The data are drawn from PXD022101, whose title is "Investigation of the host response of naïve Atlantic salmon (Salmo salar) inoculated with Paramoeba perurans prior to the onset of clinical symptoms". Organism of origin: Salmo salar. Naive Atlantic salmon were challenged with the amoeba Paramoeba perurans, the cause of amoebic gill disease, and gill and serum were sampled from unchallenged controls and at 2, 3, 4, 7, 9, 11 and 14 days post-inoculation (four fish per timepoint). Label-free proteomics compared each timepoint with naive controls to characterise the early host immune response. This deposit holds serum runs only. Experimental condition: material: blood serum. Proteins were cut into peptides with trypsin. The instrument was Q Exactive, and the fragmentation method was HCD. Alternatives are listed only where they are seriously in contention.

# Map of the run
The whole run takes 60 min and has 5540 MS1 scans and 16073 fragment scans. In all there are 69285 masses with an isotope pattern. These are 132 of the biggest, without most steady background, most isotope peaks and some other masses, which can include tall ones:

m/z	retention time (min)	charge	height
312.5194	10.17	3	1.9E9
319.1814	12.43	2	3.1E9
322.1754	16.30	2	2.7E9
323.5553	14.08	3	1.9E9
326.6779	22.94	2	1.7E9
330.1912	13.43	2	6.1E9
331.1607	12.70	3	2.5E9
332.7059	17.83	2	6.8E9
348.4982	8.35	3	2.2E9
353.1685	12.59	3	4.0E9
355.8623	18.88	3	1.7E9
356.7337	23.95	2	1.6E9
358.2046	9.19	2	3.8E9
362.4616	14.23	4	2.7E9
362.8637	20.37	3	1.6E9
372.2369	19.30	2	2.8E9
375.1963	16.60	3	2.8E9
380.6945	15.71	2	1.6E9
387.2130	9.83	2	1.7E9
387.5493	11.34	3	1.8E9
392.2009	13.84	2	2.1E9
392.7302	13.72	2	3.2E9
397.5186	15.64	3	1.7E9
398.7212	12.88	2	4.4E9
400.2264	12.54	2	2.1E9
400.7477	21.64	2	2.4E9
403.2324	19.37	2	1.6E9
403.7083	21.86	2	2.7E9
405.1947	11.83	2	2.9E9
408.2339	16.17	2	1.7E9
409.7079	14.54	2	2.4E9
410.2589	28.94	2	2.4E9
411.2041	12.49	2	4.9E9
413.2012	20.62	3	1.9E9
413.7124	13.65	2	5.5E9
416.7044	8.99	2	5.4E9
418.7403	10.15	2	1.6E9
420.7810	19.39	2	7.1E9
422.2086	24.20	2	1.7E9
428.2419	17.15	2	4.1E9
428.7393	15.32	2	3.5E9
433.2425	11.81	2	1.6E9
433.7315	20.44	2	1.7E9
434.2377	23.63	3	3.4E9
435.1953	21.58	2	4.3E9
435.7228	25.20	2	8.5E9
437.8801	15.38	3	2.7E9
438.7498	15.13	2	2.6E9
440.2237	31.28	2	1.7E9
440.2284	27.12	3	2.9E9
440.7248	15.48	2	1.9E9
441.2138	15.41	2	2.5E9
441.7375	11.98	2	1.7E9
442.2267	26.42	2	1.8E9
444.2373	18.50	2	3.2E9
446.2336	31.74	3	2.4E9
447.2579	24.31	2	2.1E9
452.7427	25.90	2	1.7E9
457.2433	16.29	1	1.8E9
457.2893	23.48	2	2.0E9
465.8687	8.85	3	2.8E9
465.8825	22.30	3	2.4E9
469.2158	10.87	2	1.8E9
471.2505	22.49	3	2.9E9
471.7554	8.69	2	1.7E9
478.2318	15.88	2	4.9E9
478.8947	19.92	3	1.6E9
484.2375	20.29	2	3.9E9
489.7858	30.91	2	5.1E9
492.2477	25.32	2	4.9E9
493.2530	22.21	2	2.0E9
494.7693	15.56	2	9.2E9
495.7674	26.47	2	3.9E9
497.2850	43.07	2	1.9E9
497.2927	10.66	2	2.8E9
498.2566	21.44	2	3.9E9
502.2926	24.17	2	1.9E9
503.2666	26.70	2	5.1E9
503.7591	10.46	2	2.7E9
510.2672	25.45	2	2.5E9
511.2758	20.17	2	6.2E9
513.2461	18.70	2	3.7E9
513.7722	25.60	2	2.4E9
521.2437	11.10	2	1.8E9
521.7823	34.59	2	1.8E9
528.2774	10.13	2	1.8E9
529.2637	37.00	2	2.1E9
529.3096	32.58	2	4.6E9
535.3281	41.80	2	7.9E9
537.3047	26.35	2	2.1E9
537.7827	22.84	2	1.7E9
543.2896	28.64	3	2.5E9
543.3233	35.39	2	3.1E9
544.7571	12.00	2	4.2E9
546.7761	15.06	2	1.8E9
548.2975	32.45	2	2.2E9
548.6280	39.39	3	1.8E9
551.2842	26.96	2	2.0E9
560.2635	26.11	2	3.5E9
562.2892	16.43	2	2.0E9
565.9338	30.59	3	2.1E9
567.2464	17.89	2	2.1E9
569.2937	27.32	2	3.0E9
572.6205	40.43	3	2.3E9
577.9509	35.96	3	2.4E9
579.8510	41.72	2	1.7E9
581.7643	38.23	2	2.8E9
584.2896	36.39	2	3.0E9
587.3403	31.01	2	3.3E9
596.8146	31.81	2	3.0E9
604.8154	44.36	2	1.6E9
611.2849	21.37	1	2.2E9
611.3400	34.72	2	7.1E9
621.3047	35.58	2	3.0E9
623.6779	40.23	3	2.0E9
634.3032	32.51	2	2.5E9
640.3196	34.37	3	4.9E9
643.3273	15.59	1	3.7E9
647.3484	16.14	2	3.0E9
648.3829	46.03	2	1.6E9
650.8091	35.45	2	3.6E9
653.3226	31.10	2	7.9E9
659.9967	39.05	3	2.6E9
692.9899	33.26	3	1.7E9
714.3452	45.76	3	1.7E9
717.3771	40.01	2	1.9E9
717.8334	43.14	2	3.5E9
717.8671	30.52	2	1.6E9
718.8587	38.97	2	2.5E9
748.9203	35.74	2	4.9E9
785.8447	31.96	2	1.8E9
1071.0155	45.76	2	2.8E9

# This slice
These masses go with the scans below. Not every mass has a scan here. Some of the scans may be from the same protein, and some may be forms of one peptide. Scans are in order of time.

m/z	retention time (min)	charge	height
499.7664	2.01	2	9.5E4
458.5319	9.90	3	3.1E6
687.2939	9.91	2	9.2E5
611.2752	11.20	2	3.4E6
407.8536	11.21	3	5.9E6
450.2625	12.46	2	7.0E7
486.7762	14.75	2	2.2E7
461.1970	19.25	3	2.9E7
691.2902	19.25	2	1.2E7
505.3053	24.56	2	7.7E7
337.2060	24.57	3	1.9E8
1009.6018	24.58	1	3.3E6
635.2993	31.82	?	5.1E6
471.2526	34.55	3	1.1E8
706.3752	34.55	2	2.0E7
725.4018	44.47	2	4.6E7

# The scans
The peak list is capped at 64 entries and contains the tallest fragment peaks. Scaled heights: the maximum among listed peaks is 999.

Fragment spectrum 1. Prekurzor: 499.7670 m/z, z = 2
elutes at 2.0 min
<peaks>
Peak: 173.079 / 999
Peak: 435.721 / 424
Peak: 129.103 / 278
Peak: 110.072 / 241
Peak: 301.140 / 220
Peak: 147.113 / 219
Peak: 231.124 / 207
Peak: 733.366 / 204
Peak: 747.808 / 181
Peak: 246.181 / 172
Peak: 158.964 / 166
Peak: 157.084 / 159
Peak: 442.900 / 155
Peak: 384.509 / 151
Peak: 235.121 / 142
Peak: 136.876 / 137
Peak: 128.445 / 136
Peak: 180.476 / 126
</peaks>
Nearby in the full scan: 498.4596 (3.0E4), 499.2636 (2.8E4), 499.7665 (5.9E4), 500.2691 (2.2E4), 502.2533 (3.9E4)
Proposed sequence: KHGDVSEVK
How sure: 0.99
Runners-up: none
From: Complement C3 isoform X1 (LOC106564830, A0A1S3L7F1)
Matched peaks: 435.721 -> y8^2; 129.103 -> y1-H2O; 110.072 -> imm(H); 147.113 -> y1; 733.366 -> y7; 246.181 -> y2

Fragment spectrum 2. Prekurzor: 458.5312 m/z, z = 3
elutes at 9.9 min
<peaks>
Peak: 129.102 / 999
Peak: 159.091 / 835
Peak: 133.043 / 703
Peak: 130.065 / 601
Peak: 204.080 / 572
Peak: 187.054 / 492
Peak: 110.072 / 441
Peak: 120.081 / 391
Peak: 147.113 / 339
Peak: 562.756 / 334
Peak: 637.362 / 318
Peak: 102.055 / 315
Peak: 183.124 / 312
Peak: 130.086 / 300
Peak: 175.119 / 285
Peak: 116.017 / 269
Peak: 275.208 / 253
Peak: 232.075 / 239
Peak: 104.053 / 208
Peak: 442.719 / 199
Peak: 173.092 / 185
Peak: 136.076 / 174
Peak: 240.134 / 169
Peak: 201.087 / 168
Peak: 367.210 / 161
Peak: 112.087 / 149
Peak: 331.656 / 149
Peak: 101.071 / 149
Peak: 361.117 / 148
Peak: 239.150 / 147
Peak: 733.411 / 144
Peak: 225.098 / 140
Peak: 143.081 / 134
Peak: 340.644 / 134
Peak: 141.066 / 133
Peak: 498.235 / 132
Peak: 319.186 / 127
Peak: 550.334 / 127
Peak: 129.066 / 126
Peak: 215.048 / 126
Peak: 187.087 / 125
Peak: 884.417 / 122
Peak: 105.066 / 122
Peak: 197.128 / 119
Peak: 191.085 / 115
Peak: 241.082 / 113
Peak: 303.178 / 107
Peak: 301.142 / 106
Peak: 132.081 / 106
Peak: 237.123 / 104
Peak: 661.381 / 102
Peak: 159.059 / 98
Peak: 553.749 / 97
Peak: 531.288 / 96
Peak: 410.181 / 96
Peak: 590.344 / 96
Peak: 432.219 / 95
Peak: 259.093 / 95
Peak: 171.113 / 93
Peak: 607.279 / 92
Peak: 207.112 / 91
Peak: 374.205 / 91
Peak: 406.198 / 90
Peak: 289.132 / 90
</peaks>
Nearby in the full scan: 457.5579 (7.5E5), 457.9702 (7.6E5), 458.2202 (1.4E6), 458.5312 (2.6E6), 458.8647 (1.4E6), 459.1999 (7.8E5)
Proposed sequence: C[Carbamidomethyl]AEESC[Carbamidomethyl]SFQKK
How sure: 0.99
Runners-up: none
From: Complement C3 isoform X1 (LOC106564830, A0A1S3L7F1)
Matched peaks: 129.102 -> y1-H2O; 133.043 -> a1; 204.080 -> a2; 120.081 -> imm(F); 147.113 -> y1; 562.756 -> y9-H2O^2; 637.362 -> y5; 102.055 -> imm(E); 130.086 -> y1-NH3; 275.208 -> y2; 232.075 -> b2; 442.719 -> y7^2; 101.071 -> imm(Q); 361.117 -> b3; 498.235 -> y8-H2O^2; 319.186 -> y5^2; 550.334 -> y4; 607.279 -> y10^2

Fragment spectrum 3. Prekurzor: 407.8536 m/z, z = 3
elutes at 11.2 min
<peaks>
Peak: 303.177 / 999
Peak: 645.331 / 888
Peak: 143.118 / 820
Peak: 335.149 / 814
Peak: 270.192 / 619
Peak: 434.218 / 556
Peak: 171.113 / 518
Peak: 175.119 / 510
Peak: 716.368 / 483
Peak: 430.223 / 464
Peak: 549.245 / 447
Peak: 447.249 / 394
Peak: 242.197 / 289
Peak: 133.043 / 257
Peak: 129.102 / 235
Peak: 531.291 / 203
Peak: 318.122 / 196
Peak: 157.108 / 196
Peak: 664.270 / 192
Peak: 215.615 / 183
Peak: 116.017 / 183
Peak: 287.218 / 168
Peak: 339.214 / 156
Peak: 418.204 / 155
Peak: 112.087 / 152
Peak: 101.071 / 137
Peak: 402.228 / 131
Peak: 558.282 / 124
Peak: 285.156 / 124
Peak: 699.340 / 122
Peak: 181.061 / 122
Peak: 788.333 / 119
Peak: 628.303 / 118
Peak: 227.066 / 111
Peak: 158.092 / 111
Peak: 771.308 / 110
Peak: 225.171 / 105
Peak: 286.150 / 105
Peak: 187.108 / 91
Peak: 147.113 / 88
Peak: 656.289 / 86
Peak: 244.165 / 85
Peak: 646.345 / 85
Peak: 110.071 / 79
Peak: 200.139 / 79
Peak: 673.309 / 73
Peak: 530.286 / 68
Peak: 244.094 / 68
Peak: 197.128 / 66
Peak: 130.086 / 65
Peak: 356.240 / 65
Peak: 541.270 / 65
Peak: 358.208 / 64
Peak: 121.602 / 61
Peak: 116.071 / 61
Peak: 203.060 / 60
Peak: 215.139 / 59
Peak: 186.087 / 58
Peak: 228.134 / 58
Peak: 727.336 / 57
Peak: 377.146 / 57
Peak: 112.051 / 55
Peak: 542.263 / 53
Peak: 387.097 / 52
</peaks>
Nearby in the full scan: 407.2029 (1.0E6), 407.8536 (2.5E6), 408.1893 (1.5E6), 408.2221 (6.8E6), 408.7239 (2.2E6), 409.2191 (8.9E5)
Proposed sequence: RLC[Carbamidomethyl]QDDVC[Carbamidomethyl]R
How sure: 0.99
Runners-up: none
From: Complement C3 isoform X1 (LOC106564830, A0A1S3L7F1)
Matched peaks: 335.149 -> y2; 270.192 -> b2; 434.218 -> y3; 175.119 -> y1; 430.223 -> b3; 549.245 -> y4; 242.197 -> a2; 133.043 -> imm(C(cam)); 318.122 -> y2-NH3; 157.108 -> y1-H2O; 664.270 -> y5; 215.615 -> b3^2; 112.087 -> imm(R-NH3); 101.071 -> imm(Q); 402.228 -> a3; 558.282 -> b4; 788.333 -> b6; 158.092 -> y1-NH3; 771.308 -> b6-NH3; 673.309 -> b5; 530.286 -> a4

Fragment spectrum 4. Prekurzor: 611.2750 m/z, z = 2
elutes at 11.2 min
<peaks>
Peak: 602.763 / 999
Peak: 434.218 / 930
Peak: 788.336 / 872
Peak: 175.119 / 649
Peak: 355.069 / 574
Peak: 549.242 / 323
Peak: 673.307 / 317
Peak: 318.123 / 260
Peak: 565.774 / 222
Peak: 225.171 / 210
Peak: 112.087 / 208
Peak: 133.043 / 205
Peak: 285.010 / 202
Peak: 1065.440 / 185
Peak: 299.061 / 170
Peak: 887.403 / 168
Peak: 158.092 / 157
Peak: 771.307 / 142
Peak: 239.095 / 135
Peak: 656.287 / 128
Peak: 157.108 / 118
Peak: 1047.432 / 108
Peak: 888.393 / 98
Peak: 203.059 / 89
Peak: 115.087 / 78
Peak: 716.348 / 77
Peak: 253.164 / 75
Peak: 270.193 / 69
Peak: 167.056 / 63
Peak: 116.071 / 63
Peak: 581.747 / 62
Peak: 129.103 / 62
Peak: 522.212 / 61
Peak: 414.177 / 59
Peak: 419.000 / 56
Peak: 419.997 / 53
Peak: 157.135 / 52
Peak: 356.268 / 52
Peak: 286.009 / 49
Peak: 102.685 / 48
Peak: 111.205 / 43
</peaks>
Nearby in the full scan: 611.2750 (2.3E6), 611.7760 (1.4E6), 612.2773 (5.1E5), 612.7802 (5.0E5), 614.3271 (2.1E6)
The same neutral mass as scan 3, at another charge and at about the same time. The peaks in common include scan 3's b2, b5, b6, y1, y3 and y4.
Proposed sequence: RLC[Carbamidomethyl]QDDVC[Carbamidomethyl]R
How sure: 0.99
Runners-up: none
From: Complement C3 isoform X1 (LOC106564830, A0A1S3L7F1)
Matched peaks: 602.763 -> precursor-NH3^2; 434.218 -> y3; 788.336 -> b6; 175.119 -> y1; 549.242 -> y4; 673.307 -> b5; 318.123 -> y2-NH3; 112.087 -> imm(R-NH3); 133.043 -> imm(C(cam)); 1065.440 -> y8; 887.403 -> b7; 158.092 -> y1-NH3; 771.307 -> b6-NH3; 656.287 -> b5-NH3; 157.108 -> y1-H2O; 1047.432 -> b8; 253.164 -> b2-NH3; 270.193 -> b2

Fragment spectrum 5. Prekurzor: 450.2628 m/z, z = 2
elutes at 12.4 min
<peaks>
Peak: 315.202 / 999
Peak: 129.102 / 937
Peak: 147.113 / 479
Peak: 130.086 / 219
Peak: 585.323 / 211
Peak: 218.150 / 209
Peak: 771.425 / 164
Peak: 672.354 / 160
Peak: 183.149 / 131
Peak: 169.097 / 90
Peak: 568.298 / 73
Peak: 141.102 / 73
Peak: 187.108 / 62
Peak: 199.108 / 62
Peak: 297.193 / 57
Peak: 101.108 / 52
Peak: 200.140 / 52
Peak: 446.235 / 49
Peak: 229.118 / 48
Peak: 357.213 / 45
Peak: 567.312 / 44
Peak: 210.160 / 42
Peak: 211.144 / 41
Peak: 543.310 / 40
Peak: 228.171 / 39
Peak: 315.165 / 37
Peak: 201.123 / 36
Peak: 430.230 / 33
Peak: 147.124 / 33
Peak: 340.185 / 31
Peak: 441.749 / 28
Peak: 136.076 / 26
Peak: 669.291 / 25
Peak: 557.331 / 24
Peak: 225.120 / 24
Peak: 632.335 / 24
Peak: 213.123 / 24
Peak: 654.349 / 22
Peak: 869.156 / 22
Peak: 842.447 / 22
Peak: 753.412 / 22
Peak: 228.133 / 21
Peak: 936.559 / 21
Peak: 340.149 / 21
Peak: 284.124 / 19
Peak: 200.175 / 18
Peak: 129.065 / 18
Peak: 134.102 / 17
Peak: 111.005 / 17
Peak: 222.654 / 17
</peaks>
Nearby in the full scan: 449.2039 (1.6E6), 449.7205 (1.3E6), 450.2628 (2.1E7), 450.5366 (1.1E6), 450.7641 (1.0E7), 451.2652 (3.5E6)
Proposed sequence: KVELDPAK
How sure: 0.99
Runners-up: none
From: Complement C3 isoform X1 (LOC106564830, A0A1S3L7F1)
Matched peaks: 315.202 -> y3; 129.102 -> y1-H2O; 147.113 -> y1; 130.086 -> y1-NH3; 585.323 -> b5; 218.150 -> y2; 771.425 -> y7; 672.354 -> y6; 169.097 -> int. PA; 568.298 -> b5-NH3; 141.102 -> int. PA-CO; 297.193 -> y3-H2O; 101.108 -> a1; 200.140 -> y2-H2O; 229.118 -> int. VE; 357.213 -> b3; 567.312 -> b5-H2O; 210.160 -> b2-H2O; 211.144 -> b2-NH3; 543.310 -> y5; 228.171 -> b2; 201.123 -> y2-NH3; 430.230 -> y4; 340.185 -> b3-NH3; 441.749 -> precursor-NH3^2; 557.331 -> a5; 654.349 -> y6-H2O; 753.412 -> b7; 284.124 -> int. DPA; 200.175 -> a2

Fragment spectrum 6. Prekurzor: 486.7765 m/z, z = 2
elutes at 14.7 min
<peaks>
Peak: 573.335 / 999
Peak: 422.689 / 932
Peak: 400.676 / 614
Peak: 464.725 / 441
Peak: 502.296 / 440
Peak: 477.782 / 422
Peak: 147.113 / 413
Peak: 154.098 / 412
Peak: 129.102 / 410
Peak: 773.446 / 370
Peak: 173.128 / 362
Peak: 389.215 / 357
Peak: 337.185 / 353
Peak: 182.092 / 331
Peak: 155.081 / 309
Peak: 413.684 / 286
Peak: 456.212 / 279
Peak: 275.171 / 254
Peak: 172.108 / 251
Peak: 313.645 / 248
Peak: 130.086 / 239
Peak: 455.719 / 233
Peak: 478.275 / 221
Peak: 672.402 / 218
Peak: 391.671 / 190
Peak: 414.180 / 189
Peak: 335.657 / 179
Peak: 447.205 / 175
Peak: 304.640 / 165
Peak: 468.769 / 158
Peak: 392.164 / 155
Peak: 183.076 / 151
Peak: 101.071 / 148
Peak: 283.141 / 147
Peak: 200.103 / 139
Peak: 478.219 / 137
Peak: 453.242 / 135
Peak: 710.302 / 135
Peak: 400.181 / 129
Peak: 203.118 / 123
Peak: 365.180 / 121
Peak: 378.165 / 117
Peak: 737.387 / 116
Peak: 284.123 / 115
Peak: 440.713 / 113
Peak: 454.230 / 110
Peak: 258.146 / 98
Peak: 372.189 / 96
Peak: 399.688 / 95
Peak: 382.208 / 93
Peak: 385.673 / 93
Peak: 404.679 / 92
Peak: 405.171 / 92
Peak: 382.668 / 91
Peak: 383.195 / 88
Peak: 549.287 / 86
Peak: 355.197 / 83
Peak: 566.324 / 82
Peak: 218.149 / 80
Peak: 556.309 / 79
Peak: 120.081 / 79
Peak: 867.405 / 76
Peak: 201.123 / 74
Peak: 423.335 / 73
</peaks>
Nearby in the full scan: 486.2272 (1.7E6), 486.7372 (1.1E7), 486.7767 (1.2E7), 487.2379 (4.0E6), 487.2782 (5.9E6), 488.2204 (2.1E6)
Proposed sequence: QATVALNGAK
How sure: 0.99
Runners-up: none
From: Complement C3 isoform X1 (LOC106564830, A0A1S3L7F1)
Matched peaks: 573.335 -> y6; 502.296 -> y5; 147.113 -> y1; 129.102 -> y1-H2O; 773.446 -> y8; 389.215 -> y4; 182.092 -> b2-H2O; 275.171 -> y3; 172.108 -> a2; 130.086 -> y1-NH3; 672.402 -> y7; 183.076 -> b2-NH3; 101.071 -> a1; 283.141 -> b3-H2O; 200.103 -> b2; 453.242 -> b5-H2O; 737.387 -> b8-H2O; 284.123 -> b3-NH3; 454.230 -> b5-NH3; 258.146 -> y3-NH3; 372.189 -> y4-NH3; 382.208 -> b4-H2O; 383.195 -> b4-NH3; 566.324 -> b6-H2O; 218.149 -> y2; 556.309 -> y6-NH3; 201.123 -> y2-NH3

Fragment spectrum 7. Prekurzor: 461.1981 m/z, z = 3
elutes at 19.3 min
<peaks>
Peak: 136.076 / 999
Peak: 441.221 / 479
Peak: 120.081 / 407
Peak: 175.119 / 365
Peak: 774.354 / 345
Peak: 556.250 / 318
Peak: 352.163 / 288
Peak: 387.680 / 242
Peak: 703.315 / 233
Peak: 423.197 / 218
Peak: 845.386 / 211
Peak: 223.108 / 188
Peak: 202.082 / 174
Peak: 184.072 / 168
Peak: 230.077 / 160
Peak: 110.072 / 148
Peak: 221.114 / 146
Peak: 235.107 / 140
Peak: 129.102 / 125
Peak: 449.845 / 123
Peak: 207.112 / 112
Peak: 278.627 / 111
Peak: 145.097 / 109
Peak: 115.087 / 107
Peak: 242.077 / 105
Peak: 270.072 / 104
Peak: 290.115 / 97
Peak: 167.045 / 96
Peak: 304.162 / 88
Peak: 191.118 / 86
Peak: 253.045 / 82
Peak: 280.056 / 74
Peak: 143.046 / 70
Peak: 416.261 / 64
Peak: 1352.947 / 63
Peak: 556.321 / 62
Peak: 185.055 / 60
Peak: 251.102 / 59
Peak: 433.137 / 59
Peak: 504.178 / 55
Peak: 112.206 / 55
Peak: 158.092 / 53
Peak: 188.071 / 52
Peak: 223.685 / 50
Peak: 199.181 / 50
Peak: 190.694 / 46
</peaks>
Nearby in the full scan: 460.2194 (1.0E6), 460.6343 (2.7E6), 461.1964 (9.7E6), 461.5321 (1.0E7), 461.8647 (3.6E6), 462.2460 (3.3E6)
Proposed sequence: NDGSYAAFDHER
How sure: 0.99
Runners-up: none
From: Complement C3 isoform X1 (LOC106564830, A0A1S3L7F1)
Matched peaks: 136.076 -> imm(Y); 441.221 -> y3; 120.081 -> imm(F); 175.119 -> y1; 774.354 -> y6; 556.250 -> y4; 352.163 -> y5^2; 387.680 -> y6^2; 703.315 -> y5; 423.197 -> y7^2; 845.386 -> y7; 223.108 -> int. SY-CO; 202.082 -> a2; 230.077 -> b2; 110.072 -> imm(H); 221.114 -> y3^2; 235.107 -> int. YA; 207.112 -> int. YA-CO; 278.627 -> y4^2; 270.072 -> b3-NH3; 304.162 -> y2; 251.102 -> int. SY; 158.092 -> y1-NH3

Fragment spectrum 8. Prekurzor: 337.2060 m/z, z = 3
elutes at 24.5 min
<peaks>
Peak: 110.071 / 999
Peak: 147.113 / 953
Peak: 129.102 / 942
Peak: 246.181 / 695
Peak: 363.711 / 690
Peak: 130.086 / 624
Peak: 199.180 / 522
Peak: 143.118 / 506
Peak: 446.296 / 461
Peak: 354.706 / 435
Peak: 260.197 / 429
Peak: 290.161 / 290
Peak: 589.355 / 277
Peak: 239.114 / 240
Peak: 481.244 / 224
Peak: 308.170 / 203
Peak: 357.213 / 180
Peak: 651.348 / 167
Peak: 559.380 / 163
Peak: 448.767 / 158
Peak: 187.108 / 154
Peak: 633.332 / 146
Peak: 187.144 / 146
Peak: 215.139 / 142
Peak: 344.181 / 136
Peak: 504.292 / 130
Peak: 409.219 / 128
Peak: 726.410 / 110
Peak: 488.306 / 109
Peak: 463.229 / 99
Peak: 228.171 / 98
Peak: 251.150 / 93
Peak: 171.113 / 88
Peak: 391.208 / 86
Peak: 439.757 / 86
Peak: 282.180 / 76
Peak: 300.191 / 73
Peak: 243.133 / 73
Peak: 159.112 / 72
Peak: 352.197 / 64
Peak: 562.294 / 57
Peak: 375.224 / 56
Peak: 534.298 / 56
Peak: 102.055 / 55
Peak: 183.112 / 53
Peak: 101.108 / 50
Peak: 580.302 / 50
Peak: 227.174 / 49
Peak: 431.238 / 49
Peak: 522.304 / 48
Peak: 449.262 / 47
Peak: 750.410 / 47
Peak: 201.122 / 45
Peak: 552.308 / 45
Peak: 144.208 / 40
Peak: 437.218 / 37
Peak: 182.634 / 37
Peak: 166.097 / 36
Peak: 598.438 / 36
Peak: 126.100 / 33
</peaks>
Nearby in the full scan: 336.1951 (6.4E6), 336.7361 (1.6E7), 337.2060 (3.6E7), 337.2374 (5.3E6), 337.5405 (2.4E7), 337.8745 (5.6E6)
Proposed sequence: LGLHTIEVK
How sure: 0.99
Runners-up: none
From: Complement C3 isoform X1 (LOC106564830, A0A1S3L7F1)
Matched peaks: 110.071 -> imm(H); 147.113 -> y1; 129.102 -> y1-H2O; 246.181 -> y2; 363.711 -> y6^2; 130.086 -> y1-NH3; 143.118 -> a2; 354.706 -> y6-H2O^2; 589.355 -> y5; 239.114 -> int. HT; 308.170 -> int. GLH; 357.213 -> y3-H2O; 448.767 -> y8^2; 187.144 -> int. TI-CO; 215.139 -> int. TI; 344.181 -> int. TIE; 504.292 -> b5-H2O; 409.219 -> int. GLHT; 726.410 -> y6; 488.306 -> y4; 228.171 -> y2-H2O; 251.150 -> int. LH; 171.113 -> b2; 439.757 -> y8-H2O^2; 243.133 -> int. IE; 352.197 -> int. LHT; 375.224 -> y3; 102.055 -> imm(E); 101.108 -> imm(K); 522.304 -> b5

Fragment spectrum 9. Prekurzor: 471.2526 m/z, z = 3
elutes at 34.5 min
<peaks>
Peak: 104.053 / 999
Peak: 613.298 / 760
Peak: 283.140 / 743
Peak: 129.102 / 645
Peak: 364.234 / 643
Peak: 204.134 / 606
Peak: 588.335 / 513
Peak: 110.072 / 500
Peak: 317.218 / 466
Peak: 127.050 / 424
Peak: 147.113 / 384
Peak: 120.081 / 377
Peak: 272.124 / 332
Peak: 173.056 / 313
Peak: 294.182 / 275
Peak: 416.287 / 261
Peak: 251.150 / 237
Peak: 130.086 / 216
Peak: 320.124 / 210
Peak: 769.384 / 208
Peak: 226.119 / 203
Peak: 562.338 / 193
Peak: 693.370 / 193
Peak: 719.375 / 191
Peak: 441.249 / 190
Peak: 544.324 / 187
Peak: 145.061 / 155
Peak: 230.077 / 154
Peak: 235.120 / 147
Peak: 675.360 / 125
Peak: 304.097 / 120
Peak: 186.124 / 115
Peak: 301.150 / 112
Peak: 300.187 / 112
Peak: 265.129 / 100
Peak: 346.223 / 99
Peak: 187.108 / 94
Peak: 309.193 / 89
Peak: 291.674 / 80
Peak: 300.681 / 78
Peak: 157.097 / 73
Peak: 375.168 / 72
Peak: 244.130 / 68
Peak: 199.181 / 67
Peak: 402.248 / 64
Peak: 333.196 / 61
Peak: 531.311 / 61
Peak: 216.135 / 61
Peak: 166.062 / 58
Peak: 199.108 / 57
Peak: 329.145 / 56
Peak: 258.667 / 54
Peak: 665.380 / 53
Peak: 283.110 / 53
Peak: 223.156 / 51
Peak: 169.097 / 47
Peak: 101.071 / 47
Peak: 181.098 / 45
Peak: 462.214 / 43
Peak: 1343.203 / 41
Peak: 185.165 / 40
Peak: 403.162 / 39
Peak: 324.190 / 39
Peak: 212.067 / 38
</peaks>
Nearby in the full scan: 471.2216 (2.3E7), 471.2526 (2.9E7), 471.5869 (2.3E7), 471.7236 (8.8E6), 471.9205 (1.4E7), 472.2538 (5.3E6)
Proposed sequence: LLHPTMMGDVLGK
How sure: 0.99
Runners-up: none
From: Complement C3 isoform X1 (LOC106564830, A0A1S3L7F1)
Matched peaks: 104.053 -> imm(M); 129.102 -> y1-H2O; 364.234 -> b3; 204.134 -> y2; 588.335 -> y6; 110.072 -> imm(H); 317.218 -> y3; 147.113 -> y1; 272.124 -> int. GDV; 173.056 -> int. GD; 416.287 -> y4; 251.150 -> int. LH; 130.086 -> y1-NH3; 562.338 -> b5; 693.370 -> b6; 719.375 -> y7; 544.324 -> b5-H2O; 145.061 -> int. GD-CO; 235.120 -> int. HP; 675.360 -> b6-H2O; 304.097 -> int. MGD; 186.124 -> y2-H2O; 346.223 -> b3-H2O; 187.108 -> y2-NH3; 199.181 -> a2; 531.311 -> y5; 199.108 -> int. PT; 665.380 -> a6; 223.156 -> int. LH-CO; 181.098 -> int. PT-H2O; 403.162 -> int. MGDV

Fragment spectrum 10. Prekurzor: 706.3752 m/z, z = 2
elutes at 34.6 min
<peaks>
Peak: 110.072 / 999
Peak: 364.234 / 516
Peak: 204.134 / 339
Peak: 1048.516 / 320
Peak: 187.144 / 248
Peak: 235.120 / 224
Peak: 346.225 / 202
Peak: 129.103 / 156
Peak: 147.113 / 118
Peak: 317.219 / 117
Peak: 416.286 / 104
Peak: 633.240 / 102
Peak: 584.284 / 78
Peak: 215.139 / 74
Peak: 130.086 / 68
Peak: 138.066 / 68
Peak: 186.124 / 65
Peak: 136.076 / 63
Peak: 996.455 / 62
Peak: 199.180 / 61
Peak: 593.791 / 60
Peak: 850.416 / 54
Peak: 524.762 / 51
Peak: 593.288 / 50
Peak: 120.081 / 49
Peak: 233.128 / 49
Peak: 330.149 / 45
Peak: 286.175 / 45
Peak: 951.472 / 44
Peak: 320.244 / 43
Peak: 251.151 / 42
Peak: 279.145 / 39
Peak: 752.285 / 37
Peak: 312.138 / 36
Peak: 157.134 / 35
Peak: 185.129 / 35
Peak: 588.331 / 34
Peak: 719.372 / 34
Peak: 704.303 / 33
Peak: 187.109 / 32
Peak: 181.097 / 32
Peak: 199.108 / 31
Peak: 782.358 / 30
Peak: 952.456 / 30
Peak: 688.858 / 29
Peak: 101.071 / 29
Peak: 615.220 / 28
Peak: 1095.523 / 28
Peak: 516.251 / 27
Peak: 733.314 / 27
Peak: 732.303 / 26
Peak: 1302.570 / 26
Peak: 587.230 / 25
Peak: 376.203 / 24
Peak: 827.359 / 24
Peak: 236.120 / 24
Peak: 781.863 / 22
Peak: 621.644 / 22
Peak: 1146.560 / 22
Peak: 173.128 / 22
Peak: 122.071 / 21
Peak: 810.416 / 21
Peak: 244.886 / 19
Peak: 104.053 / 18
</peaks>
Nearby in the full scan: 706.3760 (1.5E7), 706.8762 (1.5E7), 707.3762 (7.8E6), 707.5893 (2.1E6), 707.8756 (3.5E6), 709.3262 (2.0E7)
The same neutral mass as scan 9, at another charge and at about the same time. The peaks in common include scan 9's b3, y1, y2, y3, y4, y6 and y7.
Proposed sequence: LLHPTMMGDVLGK
How sure: 0.99
Runners-up: none
From: Complement C3 isoform X1 (LOC106564830, A0A1S3L7F1)
Matched peaks: 110.072 -> imm(H); 364.234 -> b3; 204.134 -> y2; 1048.516 -> y10; 235.120 -> int. HP; 346.225 -> b3-H2O; 129.103 -> y1-H2O; 147.113 -> y1; 317.219 -> y3; 416.286 -> y4; 633.240 -> int. PTMMGD; 584.284 -> y11-H2O^2; 130.086 -> y1-NH3; 186.124 -> y2-H2O; 996.455 -> b9; 199.180 -> a2; 593.791 -> y11^2 isotope; 850.416 -> y8; 524.762 -> y10^2; 593.288 -> y11^2; 330.149 -> int. PTM; 951.472 -> y9; 251.151 -> int. LH; 312.138 -> int. PTM-H2O; 588.331 -> y6; 719.372 -> y7; 187.109 -> y2-NH3; 181.097 -> int. PT-H2O; 199.108 -> int. PT; 1095.523 -> b10; 516.251 -> y10-NH3^2; 104.053 -> imm(M)

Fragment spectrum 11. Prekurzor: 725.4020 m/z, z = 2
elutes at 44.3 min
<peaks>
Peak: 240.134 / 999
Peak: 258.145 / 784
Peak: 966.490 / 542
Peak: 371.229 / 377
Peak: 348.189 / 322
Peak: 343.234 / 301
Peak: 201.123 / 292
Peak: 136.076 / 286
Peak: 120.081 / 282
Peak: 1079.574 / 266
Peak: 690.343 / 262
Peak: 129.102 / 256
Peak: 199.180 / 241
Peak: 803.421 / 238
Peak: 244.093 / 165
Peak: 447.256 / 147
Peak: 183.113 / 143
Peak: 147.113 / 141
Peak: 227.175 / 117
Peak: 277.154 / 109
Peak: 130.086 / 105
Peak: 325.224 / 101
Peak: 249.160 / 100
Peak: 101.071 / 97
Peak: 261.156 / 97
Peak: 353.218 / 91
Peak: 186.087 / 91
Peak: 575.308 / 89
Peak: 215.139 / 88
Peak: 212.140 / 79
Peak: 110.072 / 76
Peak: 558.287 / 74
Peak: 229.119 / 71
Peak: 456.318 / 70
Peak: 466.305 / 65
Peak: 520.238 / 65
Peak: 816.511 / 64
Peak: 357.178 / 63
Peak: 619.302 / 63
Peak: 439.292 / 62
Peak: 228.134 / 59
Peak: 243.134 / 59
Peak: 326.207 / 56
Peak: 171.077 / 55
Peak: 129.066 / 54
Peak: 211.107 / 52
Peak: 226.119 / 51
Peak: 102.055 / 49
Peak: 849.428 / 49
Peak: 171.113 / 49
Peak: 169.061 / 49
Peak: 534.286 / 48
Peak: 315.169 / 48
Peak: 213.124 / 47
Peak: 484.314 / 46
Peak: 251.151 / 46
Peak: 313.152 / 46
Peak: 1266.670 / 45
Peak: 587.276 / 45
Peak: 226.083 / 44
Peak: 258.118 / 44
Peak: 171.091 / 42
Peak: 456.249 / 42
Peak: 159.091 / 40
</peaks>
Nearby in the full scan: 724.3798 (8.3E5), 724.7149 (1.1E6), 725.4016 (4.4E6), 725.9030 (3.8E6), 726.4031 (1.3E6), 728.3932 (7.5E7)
Proposed sequence: GSLIIYLDQVSNK
How sure: 0.99
Runners-up: none
From: Complement C3 isoform X1 (LOC106564830, A0A1S3L7F1)
Matched peaks: 240.134 -> b3-H2O; 258.145 -> b3; 966.490 -> y8; 371.229 -> b4; 348.189 -> y3; 343.234 -> a4; 201.123 -> int. SL; 136.076 -> imm(Y); 1079.574 -> y9; 690.343 -> y6; 129.102 -> y1-H2O; 199.180 -> int. LI-CO; 803.421 -> y7; 244.093 -> int. DQ; 447.256 -> y4; 183.113 -> int. SL-H2O; 147.113 -> y1; 227.175 -> int. LI; 277.154 -> int. IY; 130.086 -> y1-NH3; 249.160 -> int. IY-CO; 101.071 -> imm(Q); 261.156 -> y2; 353.218 -> b4-H2O; 558.287 -> y5-NH3; 229.119 -> int. LD; 456.318 -> a5; 466.305 -> b5-H2O; 520.238 -> int. YLDQ; 357.178 -> int. LDQ; 228.134 -> int. QV; 315.169 -> int. QVS; 484.314 -> b5; 456.249 -> int. LDQV

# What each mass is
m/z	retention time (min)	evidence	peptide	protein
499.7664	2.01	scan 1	KHGDVSEVK	Complement C3 isoform X1 (A0A1S3L7F1)
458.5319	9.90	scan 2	C[Carbamidomethyl]AEESC[Carbamidomethyl]SFQKK	Complement C3 isoform X1 (A0A1S3L7F1)
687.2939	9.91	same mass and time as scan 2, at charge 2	C[Carbamidomethyl]AEESC[Carbamidomethyl]SFQKK	Complement C3 isoform X1 (A0A1S3L7F1)
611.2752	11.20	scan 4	RLC[Carbamidomethyl]QDDVC[Carbamidomethyl]R	Complement C3 isoform X1 (A0A1S3L7F1)
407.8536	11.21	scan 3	RLC[Carbamidomethyl]QDDVC[Carbamidomethyl]R	Complement C3 isoform X1 (A0A1S3L7F1)
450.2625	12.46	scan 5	KVELDPAK	Complement C3 isoform X1 (A0A1S3L7F1)
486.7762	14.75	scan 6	QATVALNGAK	Complement C3 isoform X1 (A0A1S3L7F1)
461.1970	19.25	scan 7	NDGSYAAFDHER	Complement C3 isoform X1 (A0A1S3L7F1)
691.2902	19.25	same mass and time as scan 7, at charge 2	NDGSYAAFDHER	Complement C3 isoform X1 (A0A1S3L7F1)
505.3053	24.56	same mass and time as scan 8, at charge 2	LGLHTIEVK	Complement C3 isoform X1 (A0A1S3L7F1)
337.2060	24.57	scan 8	LGLHTIEVK	Complement C3 isoform X1 (A0A1S3L7F1)
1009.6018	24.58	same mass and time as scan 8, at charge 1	LGLHTIEVK	Complement C3 isoform X1 (A0A1S3L7F1)
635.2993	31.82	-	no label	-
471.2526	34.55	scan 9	LLHPTMMGDVLGK	Complement C3 isoform X1 (A0A1S3L7F1)
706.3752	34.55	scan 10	LLHPTMMGDVLGK	Complement C3 isoform X1 (A0A1S3L7F1)
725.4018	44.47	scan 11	GSLIIYLDQVSNK	Complement C3 isoform X1 (A0A1S3L7F1)

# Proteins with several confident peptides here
- Scans 1, 2, 3, 4, 5, 6, 7, 8, 9, 10 and 11: 9 peptides of Complement C3 isoform X1 (LOC106564830, A0A1S3L7F1). These scans cover residues 897-905, 936-943, 1052-1063, 1114-1126, 1360-1369, 1430-1442 and 1492-1519 of its 1652 residues.